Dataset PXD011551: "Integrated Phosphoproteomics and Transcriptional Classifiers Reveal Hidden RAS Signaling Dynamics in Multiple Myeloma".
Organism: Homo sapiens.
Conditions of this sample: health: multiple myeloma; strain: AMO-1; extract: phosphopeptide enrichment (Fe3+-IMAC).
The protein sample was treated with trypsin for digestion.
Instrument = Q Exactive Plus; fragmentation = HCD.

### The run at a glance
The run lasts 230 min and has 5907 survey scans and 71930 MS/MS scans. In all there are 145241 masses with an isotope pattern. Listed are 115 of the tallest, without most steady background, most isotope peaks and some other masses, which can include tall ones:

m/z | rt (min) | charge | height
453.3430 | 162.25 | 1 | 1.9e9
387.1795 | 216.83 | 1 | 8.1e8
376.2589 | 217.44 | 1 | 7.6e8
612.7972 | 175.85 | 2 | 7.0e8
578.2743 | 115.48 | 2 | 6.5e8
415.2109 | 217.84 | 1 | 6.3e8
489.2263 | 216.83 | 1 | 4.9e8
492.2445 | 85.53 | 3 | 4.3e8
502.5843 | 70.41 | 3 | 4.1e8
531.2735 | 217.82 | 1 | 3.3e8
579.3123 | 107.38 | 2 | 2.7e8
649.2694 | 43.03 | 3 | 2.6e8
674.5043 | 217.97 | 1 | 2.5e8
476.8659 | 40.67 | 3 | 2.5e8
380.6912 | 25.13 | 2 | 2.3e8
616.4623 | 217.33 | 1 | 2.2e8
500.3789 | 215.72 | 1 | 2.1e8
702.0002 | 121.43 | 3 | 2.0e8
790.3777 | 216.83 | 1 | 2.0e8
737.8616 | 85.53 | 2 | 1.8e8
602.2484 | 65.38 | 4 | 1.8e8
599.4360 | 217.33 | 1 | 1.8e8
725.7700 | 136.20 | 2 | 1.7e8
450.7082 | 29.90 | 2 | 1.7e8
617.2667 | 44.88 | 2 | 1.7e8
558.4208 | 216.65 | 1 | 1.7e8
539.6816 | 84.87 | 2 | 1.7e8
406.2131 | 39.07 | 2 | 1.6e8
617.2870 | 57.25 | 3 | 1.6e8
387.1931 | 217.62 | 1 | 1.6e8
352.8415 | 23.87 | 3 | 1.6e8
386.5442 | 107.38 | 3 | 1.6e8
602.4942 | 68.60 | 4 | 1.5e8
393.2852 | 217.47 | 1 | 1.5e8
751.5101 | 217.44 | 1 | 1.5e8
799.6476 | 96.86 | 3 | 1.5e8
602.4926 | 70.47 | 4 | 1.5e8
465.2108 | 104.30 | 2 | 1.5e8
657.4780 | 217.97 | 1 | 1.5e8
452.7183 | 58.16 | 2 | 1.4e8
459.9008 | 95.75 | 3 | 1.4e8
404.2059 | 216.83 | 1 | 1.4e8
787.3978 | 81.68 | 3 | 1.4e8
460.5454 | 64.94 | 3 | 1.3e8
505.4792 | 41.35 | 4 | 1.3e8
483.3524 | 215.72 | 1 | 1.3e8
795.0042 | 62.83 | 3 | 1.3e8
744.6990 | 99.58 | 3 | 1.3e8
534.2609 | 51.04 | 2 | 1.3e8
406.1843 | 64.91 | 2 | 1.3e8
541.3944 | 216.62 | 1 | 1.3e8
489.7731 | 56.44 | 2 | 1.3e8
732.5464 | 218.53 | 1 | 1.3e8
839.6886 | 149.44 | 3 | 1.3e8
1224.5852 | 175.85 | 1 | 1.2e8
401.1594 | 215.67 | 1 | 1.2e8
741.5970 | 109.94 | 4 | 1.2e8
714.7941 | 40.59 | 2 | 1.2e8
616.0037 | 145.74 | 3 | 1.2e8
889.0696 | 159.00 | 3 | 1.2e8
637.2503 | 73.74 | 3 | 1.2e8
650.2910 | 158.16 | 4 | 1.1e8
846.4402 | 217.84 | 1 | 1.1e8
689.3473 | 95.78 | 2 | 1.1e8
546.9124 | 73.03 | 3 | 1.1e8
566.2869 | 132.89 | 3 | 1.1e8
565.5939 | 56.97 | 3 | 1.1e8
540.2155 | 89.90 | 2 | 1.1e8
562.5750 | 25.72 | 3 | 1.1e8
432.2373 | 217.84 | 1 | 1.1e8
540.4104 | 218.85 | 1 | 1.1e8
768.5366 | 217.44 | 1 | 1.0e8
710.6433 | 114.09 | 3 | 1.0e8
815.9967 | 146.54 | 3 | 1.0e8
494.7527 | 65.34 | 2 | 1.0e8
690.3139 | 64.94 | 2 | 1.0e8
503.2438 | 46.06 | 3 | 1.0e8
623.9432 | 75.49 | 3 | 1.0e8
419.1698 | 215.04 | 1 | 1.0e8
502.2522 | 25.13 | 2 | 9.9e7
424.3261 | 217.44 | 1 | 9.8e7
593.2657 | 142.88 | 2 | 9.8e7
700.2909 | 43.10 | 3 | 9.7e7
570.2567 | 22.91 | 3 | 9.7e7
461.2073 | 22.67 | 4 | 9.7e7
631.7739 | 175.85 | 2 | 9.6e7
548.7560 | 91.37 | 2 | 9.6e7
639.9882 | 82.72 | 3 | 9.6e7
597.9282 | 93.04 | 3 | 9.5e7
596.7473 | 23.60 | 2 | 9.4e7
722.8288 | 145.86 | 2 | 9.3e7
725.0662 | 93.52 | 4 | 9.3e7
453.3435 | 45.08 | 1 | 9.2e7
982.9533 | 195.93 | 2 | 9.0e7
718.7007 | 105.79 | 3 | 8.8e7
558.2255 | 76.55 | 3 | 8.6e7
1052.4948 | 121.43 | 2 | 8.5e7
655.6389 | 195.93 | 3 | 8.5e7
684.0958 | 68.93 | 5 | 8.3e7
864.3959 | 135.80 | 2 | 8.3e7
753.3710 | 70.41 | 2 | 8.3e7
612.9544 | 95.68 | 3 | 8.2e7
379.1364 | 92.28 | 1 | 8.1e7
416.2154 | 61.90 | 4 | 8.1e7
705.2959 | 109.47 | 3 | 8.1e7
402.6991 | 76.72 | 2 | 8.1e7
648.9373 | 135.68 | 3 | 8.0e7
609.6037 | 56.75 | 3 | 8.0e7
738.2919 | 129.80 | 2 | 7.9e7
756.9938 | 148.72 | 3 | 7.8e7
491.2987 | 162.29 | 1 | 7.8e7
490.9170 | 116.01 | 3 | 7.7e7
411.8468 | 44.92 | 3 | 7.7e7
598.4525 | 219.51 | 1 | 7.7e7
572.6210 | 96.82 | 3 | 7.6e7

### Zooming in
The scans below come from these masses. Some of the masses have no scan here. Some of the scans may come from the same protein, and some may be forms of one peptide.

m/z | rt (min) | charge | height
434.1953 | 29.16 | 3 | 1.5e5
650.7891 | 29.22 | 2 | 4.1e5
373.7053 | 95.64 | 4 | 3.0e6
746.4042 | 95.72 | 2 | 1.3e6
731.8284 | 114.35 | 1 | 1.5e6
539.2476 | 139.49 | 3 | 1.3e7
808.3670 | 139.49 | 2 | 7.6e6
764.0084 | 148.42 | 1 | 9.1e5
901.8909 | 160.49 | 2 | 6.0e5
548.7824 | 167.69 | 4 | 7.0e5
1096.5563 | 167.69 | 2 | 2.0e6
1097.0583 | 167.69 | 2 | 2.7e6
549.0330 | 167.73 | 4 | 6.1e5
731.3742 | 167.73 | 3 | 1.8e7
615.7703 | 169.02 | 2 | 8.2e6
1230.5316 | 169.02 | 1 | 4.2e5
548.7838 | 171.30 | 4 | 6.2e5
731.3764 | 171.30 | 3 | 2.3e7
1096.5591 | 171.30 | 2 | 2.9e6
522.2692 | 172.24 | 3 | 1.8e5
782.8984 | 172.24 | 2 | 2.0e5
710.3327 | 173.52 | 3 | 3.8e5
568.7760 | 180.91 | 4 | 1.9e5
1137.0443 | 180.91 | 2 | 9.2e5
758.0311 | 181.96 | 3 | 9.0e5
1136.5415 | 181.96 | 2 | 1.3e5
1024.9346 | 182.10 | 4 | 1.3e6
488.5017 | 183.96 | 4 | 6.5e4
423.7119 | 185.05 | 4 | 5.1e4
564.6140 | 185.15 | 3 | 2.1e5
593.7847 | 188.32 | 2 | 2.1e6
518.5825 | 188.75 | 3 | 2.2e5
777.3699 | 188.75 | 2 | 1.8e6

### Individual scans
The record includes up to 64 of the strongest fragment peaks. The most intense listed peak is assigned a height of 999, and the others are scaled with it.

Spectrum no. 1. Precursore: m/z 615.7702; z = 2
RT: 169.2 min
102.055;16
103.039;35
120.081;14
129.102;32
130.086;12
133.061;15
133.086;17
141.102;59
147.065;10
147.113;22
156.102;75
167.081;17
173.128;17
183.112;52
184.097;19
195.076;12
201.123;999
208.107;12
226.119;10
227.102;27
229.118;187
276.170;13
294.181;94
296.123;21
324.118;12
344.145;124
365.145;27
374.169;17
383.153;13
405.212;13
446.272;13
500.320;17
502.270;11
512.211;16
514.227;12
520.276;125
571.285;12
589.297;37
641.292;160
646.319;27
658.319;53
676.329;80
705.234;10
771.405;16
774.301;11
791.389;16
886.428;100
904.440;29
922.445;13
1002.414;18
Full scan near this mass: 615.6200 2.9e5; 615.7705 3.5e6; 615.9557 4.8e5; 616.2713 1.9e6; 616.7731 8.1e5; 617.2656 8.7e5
Putative peptide: DIDISS(ph)PEFK
Certainty: 0.85
Other possibilities: DIDIS(ph)SPEFK (0.15)
These differ only in where the modification sits.
What each peak is under the best match:
y1 147.113
y2 294.181
y4 520.276
y6 774.301
y8 1002.414
b2 229.118
b3 344.145
y1-18 129.102
y1-17 130.086
y2-18 276.170
y3-18 405.212
y4-18 502.270
y5-98 589.297
y6-98 676.329
y8-98 904.440
a2 201.123
internal PE 227.102
internal PEF 374.169
E immonium 102.055
F immonium 120.081

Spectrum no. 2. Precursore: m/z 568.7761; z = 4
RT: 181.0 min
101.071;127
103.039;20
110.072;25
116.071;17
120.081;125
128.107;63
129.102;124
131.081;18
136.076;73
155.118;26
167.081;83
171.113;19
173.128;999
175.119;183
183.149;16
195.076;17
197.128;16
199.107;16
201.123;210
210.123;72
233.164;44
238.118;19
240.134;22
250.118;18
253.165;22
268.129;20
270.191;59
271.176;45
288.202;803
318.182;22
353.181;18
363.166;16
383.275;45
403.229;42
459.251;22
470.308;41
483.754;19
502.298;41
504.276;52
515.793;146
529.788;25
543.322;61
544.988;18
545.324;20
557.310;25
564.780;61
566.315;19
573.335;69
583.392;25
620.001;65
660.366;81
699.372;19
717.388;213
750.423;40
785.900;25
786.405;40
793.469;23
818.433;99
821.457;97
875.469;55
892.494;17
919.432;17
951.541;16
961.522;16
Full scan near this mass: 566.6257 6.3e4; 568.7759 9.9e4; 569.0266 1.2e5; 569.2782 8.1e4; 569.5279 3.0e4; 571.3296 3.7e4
Putative peptide: TVIRLPSGS(ph)GAAS(ph)PTGSAVDIR
Certainty: 0.50
Other possibilities: TVIRLPS(ph)GSGAAS(ph)PTGSAVDIR (0.40); TVIRLPS(ph)GS(ph)GAASPTGSAVDIR (0.05)
These differ only in where the modification sits.
What each peak is under the best match:
y1 175.119
y2 288.202
y3 403.229
y4 502.298
y5 573.335
y6 660.366
y7 717.388
y8 818.433
b2 201.123
b4 470.308
b5 583.392
y2-18 270.191
y2-17 271.176
y7-18 699.372
a2 173.128
internal AV 171.113
internal PT 199.107
internal IRL 383.275

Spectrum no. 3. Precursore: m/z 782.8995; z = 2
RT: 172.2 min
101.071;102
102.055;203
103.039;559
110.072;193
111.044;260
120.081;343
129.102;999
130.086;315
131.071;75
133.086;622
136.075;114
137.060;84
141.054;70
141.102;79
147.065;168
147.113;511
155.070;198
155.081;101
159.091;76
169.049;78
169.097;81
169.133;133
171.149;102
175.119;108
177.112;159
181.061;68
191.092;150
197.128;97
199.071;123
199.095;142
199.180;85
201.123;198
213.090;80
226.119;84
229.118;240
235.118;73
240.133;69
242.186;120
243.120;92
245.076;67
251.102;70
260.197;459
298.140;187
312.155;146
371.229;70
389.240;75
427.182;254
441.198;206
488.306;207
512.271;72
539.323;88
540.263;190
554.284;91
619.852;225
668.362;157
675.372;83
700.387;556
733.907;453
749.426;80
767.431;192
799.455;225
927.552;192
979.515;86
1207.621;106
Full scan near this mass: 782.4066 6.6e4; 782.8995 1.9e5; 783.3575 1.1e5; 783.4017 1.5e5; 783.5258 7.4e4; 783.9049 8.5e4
Putative peptide: VES(ph)EIKVPDVELK
Certainty: 0.99
What each peak is:
y1 147.113
y2 260.197
y3 389.240
y4 488.306
y6 700.387
y7 799.455
y8 927.552
b2 229.118
y1-18 129.102
y1-17 130.086
y2-18 242.186
y3-18 371.229
y11-98^2+ 619.852
b3-98 298.140
b4-98 427.182
b5-98 540.263
b6-98 668.362
b7-98 767.431
b9-98 979.515
b11-98 1207.621
a2 201.123
p-98^2+ 733.907
internal VP-28 169.133
internal VP 197.128
internal VPD 312.155
internal PDVE 441.198
internal PDVEL 554.284
E immonium 102.055

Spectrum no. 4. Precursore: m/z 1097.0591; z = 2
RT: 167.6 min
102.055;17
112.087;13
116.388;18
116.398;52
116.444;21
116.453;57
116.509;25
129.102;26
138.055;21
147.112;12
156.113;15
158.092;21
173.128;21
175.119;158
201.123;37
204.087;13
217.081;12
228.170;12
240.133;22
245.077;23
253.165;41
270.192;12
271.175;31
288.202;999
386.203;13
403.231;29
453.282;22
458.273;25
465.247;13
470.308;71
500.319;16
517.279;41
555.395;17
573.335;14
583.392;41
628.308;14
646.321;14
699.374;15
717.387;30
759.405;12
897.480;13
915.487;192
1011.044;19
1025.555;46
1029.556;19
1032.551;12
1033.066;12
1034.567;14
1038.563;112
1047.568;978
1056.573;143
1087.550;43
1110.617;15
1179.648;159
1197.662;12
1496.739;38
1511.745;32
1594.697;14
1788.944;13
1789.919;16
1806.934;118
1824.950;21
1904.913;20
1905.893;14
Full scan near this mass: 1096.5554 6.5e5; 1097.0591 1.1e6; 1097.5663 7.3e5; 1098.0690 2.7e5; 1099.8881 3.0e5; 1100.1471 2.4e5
Putative peptide: TVIRLPSGSGAAS(ph)PTGSAVDIR picked at isotope +1
Certainty: 0.90
What each peak is:
y1 175.119
y2 288.202
y3 403.231
y5 573.335
y7 717.387
y9 915.487
b2 201.123
b4 470.308
b5 583.392
b12 1110.617
b20 1904.913
y1-17 158.092
y2-18 270.192
y2-17 271.175
y3-17 386.203
y7-18 699.374
y9-18 897.480
y17-98 1511.745
b4-17 453.282
b13-98 1179.648
b20-98 1806.934
a2 173.128
a5 555.395
p-98^2+ 1047.568
p-18^2+ 1087.550
R-17 immonium 112.087

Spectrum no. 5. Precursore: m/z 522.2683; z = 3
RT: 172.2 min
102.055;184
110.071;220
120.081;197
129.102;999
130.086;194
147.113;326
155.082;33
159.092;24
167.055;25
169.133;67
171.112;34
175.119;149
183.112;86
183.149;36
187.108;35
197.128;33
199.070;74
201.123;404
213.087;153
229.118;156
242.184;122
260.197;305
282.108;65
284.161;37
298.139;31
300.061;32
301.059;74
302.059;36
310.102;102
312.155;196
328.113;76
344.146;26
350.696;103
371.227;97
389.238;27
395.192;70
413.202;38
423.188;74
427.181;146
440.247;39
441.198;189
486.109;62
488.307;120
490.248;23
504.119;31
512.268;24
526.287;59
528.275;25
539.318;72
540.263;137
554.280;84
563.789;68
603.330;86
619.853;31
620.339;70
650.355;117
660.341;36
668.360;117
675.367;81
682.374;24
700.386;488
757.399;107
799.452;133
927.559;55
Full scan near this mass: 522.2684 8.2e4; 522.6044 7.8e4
The same neutral mass as scan 3, at another charge and at about the same time. The peaks in common include that scan's b2, y1, y2, y3, y4, y6 and y7.
Putative peptide: VES(ph)EIKVPDVELK
Certainty: 0.99
What each peak is:
y1 147.113
y2 260.197
y3 389.238
y4 488.307
y5 603.330
y6 700.386
y6^2+ 350.696
y7 799.452
b2 229.118
y1-18 129.102
y1-17 130.086
y2-18 242.184
y3-18 371.227
y6-18 682.374
y11-98^2+ 619.853
b3-98 298.139
b4-98 427.181
b5-98 540.263
b6-98 668.360
a2 201.123
internal VP-28 169.133
internal VP 197.128
internal PD 213.087
internal VPD 312.155
internal DVE 344.146
internal KVPD 440.247
internal PDVE 441.198
internal PDVEL 554.280
E immonium 102.055

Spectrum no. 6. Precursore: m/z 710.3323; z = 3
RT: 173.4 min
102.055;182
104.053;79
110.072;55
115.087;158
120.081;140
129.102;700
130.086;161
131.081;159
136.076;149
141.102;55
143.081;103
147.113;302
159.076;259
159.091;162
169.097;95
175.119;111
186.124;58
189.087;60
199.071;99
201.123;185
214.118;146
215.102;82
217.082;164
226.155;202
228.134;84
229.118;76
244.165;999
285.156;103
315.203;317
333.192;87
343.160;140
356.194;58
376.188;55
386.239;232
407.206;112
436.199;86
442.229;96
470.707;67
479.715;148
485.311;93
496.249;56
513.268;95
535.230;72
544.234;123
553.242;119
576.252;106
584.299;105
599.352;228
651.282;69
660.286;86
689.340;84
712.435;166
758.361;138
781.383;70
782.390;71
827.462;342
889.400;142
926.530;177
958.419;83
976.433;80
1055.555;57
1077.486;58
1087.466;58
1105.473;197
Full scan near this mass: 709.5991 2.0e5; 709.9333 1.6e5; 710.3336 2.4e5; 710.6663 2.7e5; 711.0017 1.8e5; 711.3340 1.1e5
Putative peptide: TGTC(cam)RIS(ph)MSEVDLNVAAPK
Certainty: 0.90
Other possibilities: TGTC(cam)RISMS(ph)EVDLNVAAPK (0.10)
These differ only in where the modification sits.
What each peak is under the best match:
y1 147.113
y2 244.165
y3 315.203
y4 386.239
y5 485.311
y6 599.352
y7 712.435
y8 827.462
y9 926.530
b2 159.076
b5 576.252
b6 689.340
y1-18 129.102
y1-17 130.086
y2-18 226.155
b7-98 758.361
b8-98 889.400
b9-98 976.433
b10-98 1105.473
b10-98^2+ 553.242
b12-98^2+ 660.286
a2 131.081
internal AA-28 115.087
internal AP-28 141.102
internal AA 143.081
internal AP 169.097
internal NV-28 186.124
internal SE-28 189.087
internal SE-18 199.071
internal EV-28 201.123
internal NV 214.118
internal VD 215.102
internal SE 217.082
internal LN 228.134
internal EV 229.118
internal NVA 285.156
internal DLN 343.160
internal NVAA 356.194
internal VDLN 442.229
E immonium 102.055
M immonium 104.053

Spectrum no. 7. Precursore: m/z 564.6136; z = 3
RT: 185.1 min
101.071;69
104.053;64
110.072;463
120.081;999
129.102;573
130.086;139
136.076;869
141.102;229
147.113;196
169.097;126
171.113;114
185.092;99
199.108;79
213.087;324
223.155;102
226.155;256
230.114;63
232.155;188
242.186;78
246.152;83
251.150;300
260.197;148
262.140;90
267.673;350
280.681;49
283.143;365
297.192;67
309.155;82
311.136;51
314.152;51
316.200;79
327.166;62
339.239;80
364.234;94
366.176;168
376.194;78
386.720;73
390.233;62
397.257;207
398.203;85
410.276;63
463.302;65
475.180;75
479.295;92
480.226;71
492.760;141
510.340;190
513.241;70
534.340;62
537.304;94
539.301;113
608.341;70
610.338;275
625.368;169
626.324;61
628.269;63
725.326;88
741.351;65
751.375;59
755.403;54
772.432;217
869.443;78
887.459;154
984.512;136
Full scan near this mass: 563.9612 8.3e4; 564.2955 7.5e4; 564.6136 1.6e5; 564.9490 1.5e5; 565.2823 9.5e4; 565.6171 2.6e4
Putative peptide: APKIS(ph)MPDFDLHLK
Certainty: 0.99
What each peak is:
y1 147.113
y2 260.197
y3 397.257
y4 510.340
y5 625.368
y6 772.432
y6^2+ 386.720
y7 887.459
y8 984.512
y8^2+ 492.760
b2 169.097
b3 297.192
b4 410.276
y1-18 129.102
y1-17 130.086
y2-18 242.186
y5-17 608.341
y6-17 755.403
y7-18 869.443
b5-98 479.295
b6-98 610.338
a2 141.102
internal PD-28 185.092
internal PD 213.087
internal LH-28 223.155
internal PK 226.155
internal LH 251.150
internal PKI 339.239
internal LHL 364.234
internal DLH 366.176
internal PDFD 475.180
internal FDLH 513.241
internal PDFDLH 725.326
M immonium 104.053
H immonium 110.072
F immonium 120.081

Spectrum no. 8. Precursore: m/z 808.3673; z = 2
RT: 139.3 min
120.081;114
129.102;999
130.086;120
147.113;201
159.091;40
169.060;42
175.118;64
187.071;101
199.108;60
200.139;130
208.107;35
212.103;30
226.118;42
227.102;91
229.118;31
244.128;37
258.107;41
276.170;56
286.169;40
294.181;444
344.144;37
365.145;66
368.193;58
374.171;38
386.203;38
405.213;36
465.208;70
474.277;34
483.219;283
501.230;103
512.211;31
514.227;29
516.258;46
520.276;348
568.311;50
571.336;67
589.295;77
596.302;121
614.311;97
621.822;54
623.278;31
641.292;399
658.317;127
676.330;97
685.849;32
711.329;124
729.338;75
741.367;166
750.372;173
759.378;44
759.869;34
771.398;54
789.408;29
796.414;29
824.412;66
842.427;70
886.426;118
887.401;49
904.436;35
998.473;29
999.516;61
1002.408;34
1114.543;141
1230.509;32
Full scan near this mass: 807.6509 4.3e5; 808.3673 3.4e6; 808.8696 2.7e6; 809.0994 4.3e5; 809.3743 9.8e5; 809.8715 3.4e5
Relative to scan 1, the neutral mass is about 385.19 Da heavier. The peaks in common include that scan's y1, y2, y4 and y8. Shifted by that mass: that scan's b2 to 614.311 (b6 here), b3 to 729.338 (b7 here).
Putative peptide: EGAKDIDISS(ph)PEFK
Certainty: 0.95
What each peak is:
y1 147.113
y2 294.181
y4 520.276
y7 887.401
y8 1002.408
b2 187.071
b3 258.107
b4 386.203
b5 501.230
b6 614.311
b7 729.338
b8 842.427
y1-18 129.102
y1-17 130.086
y2-18 276.170
y3-18 405.213
y5-98 589.295
y6-98 676.330
y7-98 789.408
y8-98 904.436
b2-18 169.060
b4-18 368.193
b5-18 483.219
b6-18 596.302
b7-18 711.329
b8-18 824.412
b10-98 998.473
p-98^2+ 759.378
internal PE-28 199.108
internal AK 200.139
internal PE 227.102
internal DI 229.118
internal KD 244.128
internal DID 344.144
internal PEF 374.171
F immonium 120.081

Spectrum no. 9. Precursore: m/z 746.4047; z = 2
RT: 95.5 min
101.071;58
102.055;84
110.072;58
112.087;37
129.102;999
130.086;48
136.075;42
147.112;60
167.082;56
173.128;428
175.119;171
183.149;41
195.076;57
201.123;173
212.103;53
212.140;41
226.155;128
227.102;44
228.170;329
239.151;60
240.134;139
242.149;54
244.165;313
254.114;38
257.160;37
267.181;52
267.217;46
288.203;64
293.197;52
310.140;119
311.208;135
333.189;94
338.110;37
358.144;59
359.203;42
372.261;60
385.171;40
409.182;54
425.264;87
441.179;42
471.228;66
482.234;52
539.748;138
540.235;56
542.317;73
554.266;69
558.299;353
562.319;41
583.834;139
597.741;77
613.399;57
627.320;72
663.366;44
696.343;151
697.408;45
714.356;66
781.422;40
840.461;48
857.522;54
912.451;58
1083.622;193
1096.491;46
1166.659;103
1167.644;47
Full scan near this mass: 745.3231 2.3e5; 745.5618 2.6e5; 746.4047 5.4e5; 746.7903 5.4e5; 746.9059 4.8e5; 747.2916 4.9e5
Putative peptide: VKT(ph)PEMIIQKPK
Certainty: 0.99
What each peak is:
y1 147.112
y2 244.165
y3 372.261
y5 613.399
y7 857.522
y9 1083.622
y9^2+ 542.317
b2 228.170
b3 409.182
y1-18 129.102
y1-17 130.086
y2-18 226.155
y10-98 1166.659
y10-98^2+ 583.834
b3-98 311.208
b7-98 781.422
p-98^2+ 697.408
internal PEM 358.144
internal PEMI 471.228
Q immonium 101.071
E immonium 102.055

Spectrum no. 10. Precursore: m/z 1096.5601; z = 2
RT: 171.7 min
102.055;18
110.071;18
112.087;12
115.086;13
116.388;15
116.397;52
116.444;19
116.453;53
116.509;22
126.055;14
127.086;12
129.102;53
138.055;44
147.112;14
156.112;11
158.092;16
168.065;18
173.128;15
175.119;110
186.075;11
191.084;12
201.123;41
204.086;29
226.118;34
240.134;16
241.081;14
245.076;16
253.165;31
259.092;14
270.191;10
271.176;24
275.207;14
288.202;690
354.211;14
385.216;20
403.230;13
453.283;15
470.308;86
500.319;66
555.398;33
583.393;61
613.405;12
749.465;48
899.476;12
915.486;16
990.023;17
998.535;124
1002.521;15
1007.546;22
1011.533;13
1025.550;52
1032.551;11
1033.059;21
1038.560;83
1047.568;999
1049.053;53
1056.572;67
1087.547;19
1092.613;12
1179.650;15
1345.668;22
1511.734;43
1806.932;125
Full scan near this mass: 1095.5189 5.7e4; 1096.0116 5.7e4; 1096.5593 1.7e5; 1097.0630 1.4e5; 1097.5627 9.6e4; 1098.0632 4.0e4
Putative peptide: TVIRLPS(ph)GSGAASPTGSAVDIR
Certainty: 0.85
What each peak is:
y1 175.119
y2 288.202
y3 403.230
y9 915.486
y10 1002.521
y15 1345.668
b2 201.123
b4 470.308
b5 583.393
y1-17 158.092
y2-18 270.191
y2-17 271.176
y3-18 385.216
y17-98 1511.734
b4-17 453.283
b7-98 749.465
b12-98 1092.613
b13-98 1179.650
b20-98 1806.932
a2 173.128
a5 555.398
p-98^2+ 1047.568
p-18^2+ 1087.547
R-17 immonium 112.087

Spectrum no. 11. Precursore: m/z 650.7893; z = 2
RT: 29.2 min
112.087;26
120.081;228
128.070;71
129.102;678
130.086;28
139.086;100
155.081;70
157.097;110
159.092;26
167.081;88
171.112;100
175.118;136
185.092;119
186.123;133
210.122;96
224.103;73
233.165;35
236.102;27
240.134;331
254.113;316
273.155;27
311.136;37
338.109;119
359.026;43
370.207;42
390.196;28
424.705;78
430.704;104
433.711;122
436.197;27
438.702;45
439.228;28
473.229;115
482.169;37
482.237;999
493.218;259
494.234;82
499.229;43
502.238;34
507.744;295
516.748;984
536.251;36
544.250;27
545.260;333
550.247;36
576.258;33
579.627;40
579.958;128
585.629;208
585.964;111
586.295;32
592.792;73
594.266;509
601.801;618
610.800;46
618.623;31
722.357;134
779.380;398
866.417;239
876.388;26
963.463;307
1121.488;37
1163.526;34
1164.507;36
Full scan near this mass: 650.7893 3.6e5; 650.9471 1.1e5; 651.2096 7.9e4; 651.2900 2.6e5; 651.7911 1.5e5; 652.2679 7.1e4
Putative peptide: LGS(ph)PSGKTGTC(cam)R
Certainty: 0.99
What each peak is:
y1 175.118
y3 436.197
y4 493.218
y5 594.266
y6 722.357
y7 779.380
y7^2+ 390.196
y8 866.417
y8^2+ 433.711
y9 963.463
y9^2+ 482.237
b2 171.112
b3 338.109
y5-18 576.258
y8-18^2+ 424.705
y9-18^2+ 473.229
y10-98^2+ 516.748
y11-98^2+ 545.260
b3-98 240.134
p-98^2+ 601.801
internal PS-28 157.097
internal PS-18 167.081
internal PS 185.092
internal GK 186.123
internal SGK 273.155
internal PSGK 370.207
R-17 immonium 112.087

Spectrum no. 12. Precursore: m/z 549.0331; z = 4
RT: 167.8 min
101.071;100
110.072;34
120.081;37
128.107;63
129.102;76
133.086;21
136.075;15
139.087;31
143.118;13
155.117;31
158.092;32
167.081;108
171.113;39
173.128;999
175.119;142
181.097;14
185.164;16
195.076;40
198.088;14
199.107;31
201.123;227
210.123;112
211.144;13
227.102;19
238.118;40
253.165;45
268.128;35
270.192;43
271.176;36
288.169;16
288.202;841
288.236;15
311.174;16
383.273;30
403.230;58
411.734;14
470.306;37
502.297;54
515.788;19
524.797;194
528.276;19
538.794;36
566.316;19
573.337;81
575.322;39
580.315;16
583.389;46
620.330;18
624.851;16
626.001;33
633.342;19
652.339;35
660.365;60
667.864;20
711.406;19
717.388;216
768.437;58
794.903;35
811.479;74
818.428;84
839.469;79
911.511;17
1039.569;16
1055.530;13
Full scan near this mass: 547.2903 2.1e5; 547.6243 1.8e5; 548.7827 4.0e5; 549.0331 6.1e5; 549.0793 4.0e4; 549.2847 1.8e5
Putative peptide: TVIRLPSGSGAAS(ph)PTGSAVDIR picked at isotope +1
Certainty: 0.98
What each peak is:
y1 175.119
y2 288.202
y3 403.230
y4 502.297
y5 573.337
y6 660.365
y7 717.388
y8 818.428
b2 201.123
b4 470.306
b5 583.389
y1-17 158.092
y2-18 270.192
y2-17 271.176
y11-98^2+ 528.276
a2 173.128
internal AV-28 143.118
internal AV 171.113
internal PT-18 181.097
internal PT 199.107
internal LP 211.144
internal IRL 383.273

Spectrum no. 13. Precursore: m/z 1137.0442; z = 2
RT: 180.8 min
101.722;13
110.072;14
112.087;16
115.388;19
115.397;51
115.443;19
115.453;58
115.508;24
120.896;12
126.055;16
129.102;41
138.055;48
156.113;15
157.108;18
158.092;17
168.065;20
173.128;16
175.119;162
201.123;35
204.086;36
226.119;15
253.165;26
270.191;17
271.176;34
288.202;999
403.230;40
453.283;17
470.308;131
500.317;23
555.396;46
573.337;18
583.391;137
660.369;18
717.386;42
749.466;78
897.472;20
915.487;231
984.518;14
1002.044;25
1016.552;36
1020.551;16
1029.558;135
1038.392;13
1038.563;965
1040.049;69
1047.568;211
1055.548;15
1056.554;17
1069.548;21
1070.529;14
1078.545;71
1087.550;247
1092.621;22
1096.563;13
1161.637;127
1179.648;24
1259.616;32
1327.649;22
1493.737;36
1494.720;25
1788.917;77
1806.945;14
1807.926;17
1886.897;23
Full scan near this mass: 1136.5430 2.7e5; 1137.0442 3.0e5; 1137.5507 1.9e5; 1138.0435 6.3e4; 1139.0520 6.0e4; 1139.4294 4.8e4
Putative peptide: TVIRLPS(ph)GSGAAS(ph)PTGSAVDIR picked at isotope +1
Certainty: 0.90
Other possibilities: TVIRLPSGS(ph)GAAS(ph)PTGSAVDIR picked at isotope +1 (0.05)
These differ only in where the modification sits.
What each peak is under the best match:
y1 175.119
y2 288.202
y3 403.230
y5 573.337
y6 660.369
y7 717.386
y9 915.487
b2 201.123
b4 470.308
b5 583.391
y1-18 157.108
y1-17 158.092
y2-18 270.191
y2-17 271.176
y9-18 897.472
y10-98 984.518
y11-98 1055.548
y15-98 1327.649
b4-17 453.283
b7-98 749.466
b12-98 1092.621
b13-98 1259.616
b20-98 1886.897
a2 173.128
a5 555.396
p-98^2+ 1087.550
R-17 immonium 112.087
y11-98 isotope 1056.554

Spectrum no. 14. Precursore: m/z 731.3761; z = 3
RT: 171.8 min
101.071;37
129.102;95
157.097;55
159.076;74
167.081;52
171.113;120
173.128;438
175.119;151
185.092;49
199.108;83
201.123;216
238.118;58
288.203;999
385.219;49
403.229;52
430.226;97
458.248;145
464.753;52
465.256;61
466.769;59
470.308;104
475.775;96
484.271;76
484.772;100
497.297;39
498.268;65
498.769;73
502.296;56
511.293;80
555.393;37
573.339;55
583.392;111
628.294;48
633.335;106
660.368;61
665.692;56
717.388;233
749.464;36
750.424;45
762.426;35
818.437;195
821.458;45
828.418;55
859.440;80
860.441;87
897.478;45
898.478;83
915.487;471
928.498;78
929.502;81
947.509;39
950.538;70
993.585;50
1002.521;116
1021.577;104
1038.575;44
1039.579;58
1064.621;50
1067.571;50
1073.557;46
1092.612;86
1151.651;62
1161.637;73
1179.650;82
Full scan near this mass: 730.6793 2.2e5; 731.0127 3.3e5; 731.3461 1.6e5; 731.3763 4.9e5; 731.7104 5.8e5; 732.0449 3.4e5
Putative peptide: TVIRLPSGS(ph)GAASPTGSAVDIR
Certainty: 0.50
Other possibilities: TVIRLPS(ph)GSGAASPTGSAVDIR (0.50)
These differ only in where the modification sits.
What each peak is under the best match:
y1 175.119
y2 288.203
y3 403.229
y4 502.296
y5 573.339
y6 660.368
y7 717.388
y8 818.437
y9 915.487
y9^2+ 458.248
y10 1002.521
y11 1073.557
b2 201.123
b4 470.308
b5 583.392
y3-18 385.219
y9-18 897.478
y20-98^2+ 947.509
b7-18 749.464
b10-98 950.538
b10-98^2+ 475.775
b11-98 1021.577
b11-98^2+ 511.293
b12-98 1092.612
b13-98 1179.650
a2 173.128
a5 555.393
internal PS-28 157.097
internal AS 159.076
internal PS-18 167.081
internal AV 171.113
internal PS 185.092
internal PT 199.108

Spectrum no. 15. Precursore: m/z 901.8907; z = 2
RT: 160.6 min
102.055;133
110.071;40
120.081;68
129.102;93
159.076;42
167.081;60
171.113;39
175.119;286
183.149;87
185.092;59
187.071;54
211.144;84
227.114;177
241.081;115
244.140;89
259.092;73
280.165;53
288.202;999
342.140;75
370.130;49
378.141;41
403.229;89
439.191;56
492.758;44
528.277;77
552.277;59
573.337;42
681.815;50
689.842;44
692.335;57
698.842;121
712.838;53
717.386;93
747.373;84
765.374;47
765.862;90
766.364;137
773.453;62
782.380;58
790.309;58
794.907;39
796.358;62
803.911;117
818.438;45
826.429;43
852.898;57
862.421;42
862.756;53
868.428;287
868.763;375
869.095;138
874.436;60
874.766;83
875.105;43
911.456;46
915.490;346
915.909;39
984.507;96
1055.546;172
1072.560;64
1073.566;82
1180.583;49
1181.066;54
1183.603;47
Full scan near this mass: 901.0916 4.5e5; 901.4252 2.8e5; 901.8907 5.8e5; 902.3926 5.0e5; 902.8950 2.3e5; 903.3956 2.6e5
Relative to scan 10, this peptide measures about 389.34 Da lighter. Recurring here: that scan's y1, y2, y3 and y9.
Putative peptide: LPS(ph)GSGAAS(ph)PTGSAVDIR
Certainty: 0.80
Other possibilities: LPSGS(ph)GAAS(ph)PTGSAVDIR (0.15)
These differ only in where the modification sits.
What each peak is under the best match:
y1 175.119
y2 288.202
y3 403.229
y5 573.337
y7 717.386
y8 818.438
y9 915.490
b2 211.144
b3 378.141
y10-98 984.507
y10-98^2+ 492.758
y11-98 1055.546
y11-98^2+ 528.277
y13-98 1183.603
y17-98^2+ 796.358
b3-98 280.165
b7-98 552.277
b9-98 790.309
a2 183.149
p-98^2+ 852.898
internal TG 159.076
internal AV 171.113

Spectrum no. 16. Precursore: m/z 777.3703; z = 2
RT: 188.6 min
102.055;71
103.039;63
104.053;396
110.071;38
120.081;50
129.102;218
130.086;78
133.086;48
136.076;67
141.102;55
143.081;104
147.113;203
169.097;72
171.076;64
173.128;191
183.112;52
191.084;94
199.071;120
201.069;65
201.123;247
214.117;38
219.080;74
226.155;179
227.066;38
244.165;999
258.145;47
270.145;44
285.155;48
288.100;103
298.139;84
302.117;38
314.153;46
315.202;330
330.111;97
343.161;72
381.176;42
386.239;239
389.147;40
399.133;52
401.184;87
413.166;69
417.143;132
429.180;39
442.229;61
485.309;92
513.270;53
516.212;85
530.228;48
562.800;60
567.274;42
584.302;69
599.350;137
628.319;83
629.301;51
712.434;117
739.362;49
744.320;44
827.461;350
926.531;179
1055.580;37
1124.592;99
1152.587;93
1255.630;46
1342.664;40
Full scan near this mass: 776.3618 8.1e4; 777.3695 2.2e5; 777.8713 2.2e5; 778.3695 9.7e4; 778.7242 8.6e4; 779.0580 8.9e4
Relative to scan 6, the neutral mass is about 575.25 Da lighter. Recurring here: scan 6's y2, y3, y4, y5, y6, y7, y8 and y9.
Putative peptide: ISMS(ph)EVDLNVAAPK
Certainty: 0.99
What each peak is:
y1 147.113
y2 244.165
y3 315.202
y4 386.239
y5 485.309
y6 599.350
y7 712.434
y8 827.461
y9 926.531
y10 1055.580
b2 201.123
y1-18 129.102
y1-17 130.086
y2-18 226.155
y11-98 1124.592
y11-98^2+ 562.800
y12-98 1255.630
y12-98^2+ 628.319
y13-98 1342.664
b2-18 183.112
b3-18 314.153
b4-98 401.184
b5-98 530.228
b6-98 629.301
b7-98 744.320
a2 173.128
internal AP-28 141.102
internal AA 143.081
internal AP 169.097
internal SM-28 191.084
internal SM-18 201.069
internal NV 214.117
internal SM 219.080
internal NVA 285.155
internal DLN 343.161
internal VDLN 442.229
E immonium 102.055
M immonium 104.053

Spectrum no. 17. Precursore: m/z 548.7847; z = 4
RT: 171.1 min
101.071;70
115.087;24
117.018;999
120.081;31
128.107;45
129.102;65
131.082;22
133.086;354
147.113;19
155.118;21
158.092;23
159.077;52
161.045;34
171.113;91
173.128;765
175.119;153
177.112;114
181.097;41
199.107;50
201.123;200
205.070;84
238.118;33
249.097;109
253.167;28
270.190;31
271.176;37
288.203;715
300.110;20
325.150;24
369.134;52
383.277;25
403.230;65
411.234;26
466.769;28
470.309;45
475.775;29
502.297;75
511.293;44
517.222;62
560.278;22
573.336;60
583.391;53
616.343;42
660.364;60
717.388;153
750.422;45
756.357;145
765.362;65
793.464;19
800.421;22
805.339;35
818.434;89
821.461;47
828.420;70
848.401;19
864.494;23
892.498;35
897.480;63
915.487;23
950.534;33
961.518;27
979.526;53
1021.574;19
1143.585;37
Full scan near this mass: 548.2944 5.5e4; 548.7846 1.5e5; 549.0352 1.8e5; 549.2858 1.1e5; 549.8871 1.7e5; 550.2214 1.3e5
The same neutral mass as scan 10, in a different charge state. A modification may sit on another residue here, which would move the fragments between the two sites. The peaks in common include that scan's b2, b4, b5, y1, y2, y3 and y9.
Putative peptide: TVIRLPSGS(ph)GAASPTGSAVDIR
Certainty: 0.50
Other possibilities: TVIRLPS(ph)GSGAASPTGSAVDIR (0.50)
These differ only in where the modification sits.
What each peak is under the best match:
y1 175.119
y2 288.203
y3 403.230
y4 502.297
y5 573.336
y6 660.364
y7 717.388
y8 818.434
y9 915.487
b2 201.123
b4 470.309
b5 583.391
b11^2+ 560.278
y1-17 158.092
y2-18 270.190
y2-17 271.176
y8-18 800.421
y9-18 897.480
b10-98 950.534
b10-98^2+ 475.775
b11-98 1021.574
b11-98^2+ 511.293
a2 173.128
internal AS-28 131.082
internal AS 159.077
internal AV 171.113
internal PT-18 181.097
internal PT 199.107
internal IRL 383.277

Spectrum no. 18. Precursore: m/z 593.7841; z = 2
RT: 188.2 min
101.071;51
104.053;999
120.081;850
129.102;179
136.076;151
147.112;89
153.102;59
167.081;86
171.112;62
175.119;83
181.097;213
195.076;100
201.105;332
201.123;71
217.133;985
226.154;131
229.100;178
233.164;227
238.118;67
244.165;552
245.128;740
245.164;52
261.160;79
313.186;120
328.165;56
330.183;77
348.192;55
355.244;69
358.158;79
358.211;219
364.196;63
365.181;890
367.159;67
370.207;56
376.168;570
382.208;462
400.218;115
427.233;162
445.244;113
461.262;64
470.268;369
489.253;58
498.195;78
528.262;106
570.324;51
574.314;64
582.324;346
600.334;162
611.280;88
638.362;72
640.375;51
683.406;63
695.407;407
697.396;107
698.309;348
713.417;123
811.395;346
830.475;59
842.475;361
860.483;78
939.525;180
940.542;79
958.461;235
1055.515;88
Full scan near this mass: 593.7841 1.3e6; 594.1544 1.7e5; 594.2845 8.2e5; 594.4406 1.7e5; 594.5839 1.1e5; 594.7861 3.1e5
Putative peptide: MPFLSISS(ph)PK
Certainty: 0.95
What each peak is:
y1 147.112
y2 244.165
y4 498.195
y5 611.280
y6 698.309
y7 811.395
y8 958.461
y9 1055.515
y9^2+ 528.262
b2 229.100
b3 376.168
b4 489.253
y1-18 129.102
y2-18 226.154
y3-98 313.186
y4-98 400.218
y6-98 600.334
y7-98 713.417
y8-98 860.483
b3-18 358.158
a2 201.105
internal LS 201.123
internal PF-28 217.133
internal FL-28 233.164
internal PF 245.128
internal FL 261.160
internal FLS-18 330.183
internal FLS 348.192
internal PFL 358.211
internal PFLS 445.244
M immonium 104.053
F immonium 120.081

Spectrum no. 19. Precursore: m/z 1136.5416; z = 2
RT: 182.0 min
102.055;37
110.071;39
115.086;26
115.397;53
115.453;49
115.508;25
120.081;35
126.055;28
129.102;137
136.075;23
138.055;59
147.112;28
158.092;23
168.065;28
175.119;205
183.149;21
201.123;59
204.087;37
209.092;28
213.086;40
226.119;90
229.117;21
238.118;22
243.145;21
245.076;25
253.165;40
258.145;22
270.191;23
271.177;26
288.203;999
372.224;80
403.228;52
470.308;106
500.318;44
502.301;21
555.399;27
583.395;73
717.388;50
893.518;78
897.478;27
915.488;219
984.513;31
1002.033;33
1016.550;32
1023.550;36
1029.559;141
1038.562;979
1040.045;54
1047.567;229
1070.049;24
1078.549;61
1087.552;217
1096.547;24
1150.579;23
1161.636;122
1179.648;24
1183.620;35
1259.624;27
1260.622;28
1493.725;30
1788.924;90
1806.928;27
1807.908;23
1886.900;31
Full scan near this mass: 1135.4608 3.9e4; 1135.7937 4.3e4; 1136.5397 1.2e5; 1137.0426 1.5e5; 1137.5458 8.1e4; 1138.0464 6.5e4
Relative to scan 10, this peptide measures about 79.96 Da heavier. Shared peaks include that scan's b2, b4, b5, y1, y2, y3 and y9.
Putative peptide: TVIRLPSGS(ph)GAAS(ph)PTGSAVDIR
Certainty: 0.60
Other possibilities: TVIRLPS(ph)GSGAAS(ph)PTGSAVDIR (0.35)
These differ only in where the modification sits.
What each peak is under the best match:
y1 175.119
y2 288.203
y3 403.228
y4 502.301
y7 717.388
y9 915.488
b2 201.123
b4 470.308
b5 583.395
y1-17 158.092
y2-18 270.191
y2-17 271.177
y9-18 897.478
y10-98 984.513
b9-98 893.518
b20-98 1886.900
a5 555.399
p-98^2+ 1087.552
internal DI 229.117
internal SAV 258.145

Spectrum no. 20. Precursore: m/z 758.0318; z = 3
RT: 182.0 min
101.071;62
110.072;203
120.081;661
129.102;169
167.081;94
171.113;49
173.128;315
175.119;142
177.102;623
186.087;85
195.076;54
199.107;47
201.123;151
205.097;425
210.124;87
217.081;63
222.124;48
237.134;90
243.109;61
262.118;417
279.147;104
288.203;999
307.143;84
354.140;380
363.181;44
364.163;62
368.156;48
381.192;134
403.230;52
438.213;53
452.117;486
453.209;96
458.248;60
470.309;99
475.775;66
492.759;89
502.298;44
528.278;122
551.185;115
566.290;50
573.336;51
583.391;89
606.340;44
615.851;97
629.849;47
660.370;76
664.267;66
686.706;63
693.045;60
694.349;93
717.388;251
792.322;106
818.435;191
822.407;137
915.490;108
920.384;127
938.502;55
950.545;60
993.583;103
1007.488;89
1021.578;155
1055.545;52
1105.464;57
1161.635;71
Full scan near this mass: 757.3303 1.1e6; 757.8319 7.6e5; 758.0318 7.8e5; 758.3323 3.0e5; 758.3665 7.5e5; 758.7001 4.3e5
Compared with scan 10, the neutral mass is about 79.97 Da heavier. Shared peaks include that scan's b2, b4, b5, y1, y2, y3 and y9.
Putative peptide: TVIRLPSGS(ph)GAAS(ph)PTGSAVDIR
Certainty: 0.55
Other possibilities: TVIRLPS(ph)GSGAAS(ph)PTGSAVDIR (0.45)
These differ only in where the modification sits.
What each peak is under the best match:
y1 175.119
y2 288.203
y3 403.230
y4 502.298
y5 573.336
y6 660.370
y7 717.388
y8 818.435
y9 915.490
y9^2+ 458.248
b2 201.123
b4 470.309
b5 583.391
y10-98^2+ 492.759
y11-98 1055.545
y11-98^2+ 528.278
b10-98 950.545
b10-98^2+ 475.775
b11-98 1021.578
a2 173.128

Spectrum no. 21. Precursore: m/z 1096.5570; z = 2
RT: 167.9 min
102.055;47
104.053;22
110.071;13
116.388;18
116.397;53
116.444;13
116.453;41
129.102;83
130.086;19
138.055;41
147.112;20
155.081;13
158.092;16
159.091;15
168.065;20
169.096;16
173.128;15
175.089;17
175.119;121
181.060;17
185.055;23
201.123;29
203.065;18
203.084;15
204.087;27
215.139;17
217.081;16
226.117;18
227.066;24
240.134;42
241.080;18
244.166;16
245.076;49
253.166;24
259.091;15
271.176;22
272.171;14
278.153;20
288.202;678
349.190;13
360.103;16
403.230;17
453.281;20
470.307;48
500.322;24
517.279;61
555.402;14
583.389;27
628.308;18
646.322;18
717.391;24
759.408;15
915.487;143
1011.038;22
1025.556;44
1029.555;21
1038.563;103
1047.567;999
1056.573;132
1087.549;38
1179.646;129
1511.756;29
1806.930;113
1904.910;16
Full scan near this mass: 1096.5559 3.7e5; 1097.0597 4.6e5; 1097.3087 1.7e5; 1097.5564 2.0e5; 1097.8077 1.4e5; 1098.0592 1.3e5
Same precursor as scan 10, but 4 min earlier. A modification may sit on another residue here, which would move the fragments between the two sites. The peaks in common include scan 10's b2, b4, b5, y1, y2, y3 and y9.
Putative peptide: TVIRLPSGSGAAS(ph)PTGSAVDIR
Certainty: 0.85
What each peak is:
y1 175.119
y2 288.202
y3 403.230
y7 717.391
y9 915.487
b2 201.123
b4 470.307
b5 583.389
b20 1904.910
y1-17 158.092
y2-17 271.176
b4-17 453.281
b13-98 1179.646
b20-98 1806.930
a2 173.128
p-98^2+ 1047.567
p-18^2+ 1087.549

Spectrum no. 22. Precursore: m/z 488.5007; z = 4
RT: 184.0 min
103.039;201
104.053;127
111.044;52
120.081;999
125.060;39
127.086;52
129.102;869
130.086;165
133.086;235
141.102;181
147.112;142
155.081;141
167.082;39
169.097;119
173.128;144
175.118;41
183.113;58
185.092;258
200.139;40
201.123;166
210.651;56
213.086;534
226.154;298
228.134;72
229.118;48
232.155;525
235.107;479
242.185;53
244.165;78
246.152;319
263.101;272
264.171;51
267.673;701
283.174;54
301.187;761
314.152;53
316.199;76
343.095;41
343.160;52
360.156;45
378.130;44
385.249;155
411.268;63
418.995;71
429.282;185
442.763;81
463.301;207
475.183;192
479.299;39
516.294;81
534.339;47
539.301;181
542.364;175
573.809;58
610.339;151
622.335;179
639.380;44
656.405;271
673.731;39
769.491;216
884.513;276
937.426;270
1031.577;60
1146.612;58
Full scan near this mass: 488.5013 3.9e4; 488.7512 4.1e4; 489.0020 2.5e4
Putative peptide: APKIS(ph)MPDFDLNLKGPK
Certainty: 0.99
What each peak is:
y1 147.112
y2 244.165
y3 301.187
y4 429.282
y5 542.364
y6 656.405
y7 769.491
y7^2+ 385.249
y8 884.513
y8^2+ 442.763
y9 1031.577
y9^2+ 516.294
y10 1146.612
y10^2+ 573.809
y11^2+ 622.335
b2 169.097
y1-18 129.102
y1-17 130.086
y2-18 226.154
y3-18 283.174
y4-18 411.268
y6-17 639.380
b5-98 479.299
b6-98 610.339
a2 141.102
internal DLN 343.160
internal PDF 360.156
internal DFD 378.130
internal PDFD 475.183
M immonium 104.053
F immonium 120.081

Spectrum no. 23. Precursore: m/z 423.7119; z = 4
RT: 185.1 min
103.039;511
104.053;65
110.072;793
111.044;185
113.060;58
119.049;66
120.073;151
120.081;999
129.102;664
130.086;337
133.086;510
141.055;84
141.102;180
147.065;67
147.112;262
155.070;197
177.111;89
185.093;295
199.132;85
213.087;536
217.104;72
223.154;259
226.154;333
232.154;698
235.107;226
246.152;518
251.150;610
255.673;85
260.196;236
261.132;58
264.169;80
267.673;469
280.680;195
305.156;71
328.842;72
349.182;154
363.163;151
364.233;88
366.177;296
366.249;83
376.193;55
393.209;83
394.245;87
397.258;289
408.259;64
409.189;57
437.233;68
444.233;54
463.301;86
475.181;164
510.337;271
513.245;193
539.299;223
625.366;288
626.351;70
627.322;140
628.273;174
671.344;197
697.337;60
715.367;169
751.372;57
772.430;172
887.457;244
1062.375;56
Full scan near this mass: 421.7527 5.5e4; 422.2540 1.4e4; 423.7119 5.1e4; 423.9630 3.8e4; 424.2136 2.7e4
Same neutral mass as scan 7, in a different charge state and at about the same time. The peaks in common include that scan's y1, y2, y3, y4, y5, y6 and y7.
Putative peptide: APKIS(ph)MPDFDLHLK
Certainty: 0.99
What each peak is:
y1 147.112
y2 260.196
y3 397.258
y3^2+ 199.132
y4 510.337
y4^2+ 255.673
y5 625.366
y6 772.430
y7 887.457
y7^2+ 444.233
y8^3+ 328.842
y1-18 129.102
y1-17 130.086
a2 141.102
internal LHL 364.233
internal DLH 366.177
internal PDFD 475.181
internal FDLH 513.245
M immonium 104.053
H immonium 110.072
F immonium 120.081

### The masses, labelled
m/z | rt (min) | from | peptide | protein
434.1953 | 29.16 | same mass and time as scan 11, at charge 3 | LGS(ph)PSGKTGTC(cam)R | AHNAK
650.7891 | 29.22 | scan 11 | LGS(ph)PSGKTGTC(cam)R | AHNAK
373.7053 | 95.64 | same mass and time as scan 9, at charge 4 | VKT(ph)PEMIIQKPK | AHNAK
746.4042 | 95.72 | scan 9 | VKT(ph)PEMIIQKPK | AHNAK
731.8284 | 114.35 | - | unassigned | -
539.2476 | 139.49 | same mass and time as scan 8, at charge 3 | EGAKDIDISS(ph)PEFK | AHNAK
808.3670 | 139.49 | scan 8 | EGAKDIDISS(ph)PEFK | AHNAK
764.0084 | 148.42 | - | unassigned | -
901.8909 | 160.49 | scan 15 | LPS(ph)GSGAAS(ph)PTGSAVDIR (site uncertain) | AHNAK
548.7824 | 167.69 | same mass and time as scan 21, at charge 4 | TVIRLPSGSGAAS(ph)PTGSAVDIR | AHNAK
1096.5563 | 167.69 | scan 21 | TVIRLPSGSGAAS(ph)PTGSAVDIR | AHNAK
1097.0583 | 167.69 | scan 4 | TVIRLPSGSGAAS(ph)PTGSAVDIR picked at isotope +1 | AHNAK
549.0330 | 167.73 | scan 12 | TVIRLPSGSGAAS(ph)PTGSAVDIR picked at isotope +1 | AHNAK
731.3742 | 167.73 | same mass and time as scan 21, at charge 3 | TVIRLPSGSGAAS(ph)PTGSAVDIR | AHNAK
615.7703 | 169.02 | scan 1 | DIDISS(ph)PEFK (site uncertain) | AHNAK
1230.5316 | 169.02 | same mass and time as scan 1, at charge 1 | DIDISS(ph)PEFK (site uncertain) | AHNAK
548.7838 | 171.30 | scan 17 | TVIRLPSGS(ph)GAASPTGSAVDIR (site uncertain) | AHNAK
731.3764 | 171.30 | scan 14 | TVIRLPSGS(ph)GAASPTGSAVDIR (site uncertain) | AHNAK
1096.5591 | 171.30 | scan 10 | TVIRLPS(ph)GSGAASPTGSAVDIR | AHNAK
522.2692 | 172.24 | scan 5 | VES(ph)EIKVPDVELK | AHNAK
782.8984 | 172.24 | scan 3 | VES(ph)EIKVPDVELK | AHNAK
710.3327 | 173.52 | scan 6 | TGTC(cam)RIS(ph)MSEVDLNVAAPK (site uncertain) | AHNAK
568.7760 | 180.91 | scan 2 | TVIRLPSGS(ph)GAAS(ph)PTGSAVDIR (site uncertain) | AHNAK
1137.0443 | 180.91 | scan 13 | TVIRLPS(ph)GSGAAS(ph)PTGSAVDIR picked at isotope +1 (site uncertain) | AHNAK
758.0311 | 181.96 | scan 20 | TVIRLPSGS(ph)GAAS(ph)PTGSAVDIR (site uncertain) | AHNAK
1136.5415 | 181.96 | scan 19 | TVIRLPSGS(ph)GAAS(ph)PTGSAVDIR (site uncertain) | AHNAK
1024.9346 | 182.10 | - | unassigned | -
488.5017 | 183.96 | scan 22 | APKIS(ph)MPDFDLNLKGPK | AHNAK
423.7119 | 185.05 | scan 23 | APKIS(ph)MPDFDLHLK | AHNAK
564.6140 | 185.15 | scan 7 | APKIS(ph)MPDFDLHLK | AHNAK
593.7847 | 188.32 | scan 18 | MPFLSISS(ph)PK | AHNAK
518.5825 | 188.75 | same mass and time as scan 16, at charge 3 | ISMS(ph)EVDLNVAAPK | AHNAK
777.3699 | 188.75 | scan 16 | ISMS(ph)EVDLNVAAPK | AHNAK

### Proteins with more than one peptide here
- Scans 1, 2, 3, 4, 5, 6, 7, 8, 9, 10, 11, 12, 13, 14, 15, 16, 17, 18, 19, 20, 21, 22 and 23: 12 peptides of Neuroblast differentiation-associated protein AHNAK (AHNAK, Q09666). These scans cover residues 168-181, 204-225, 488-499, 557-582, 843-855, 2576-2589, 3405-3414 and 3668-3684 of its 5890 residues.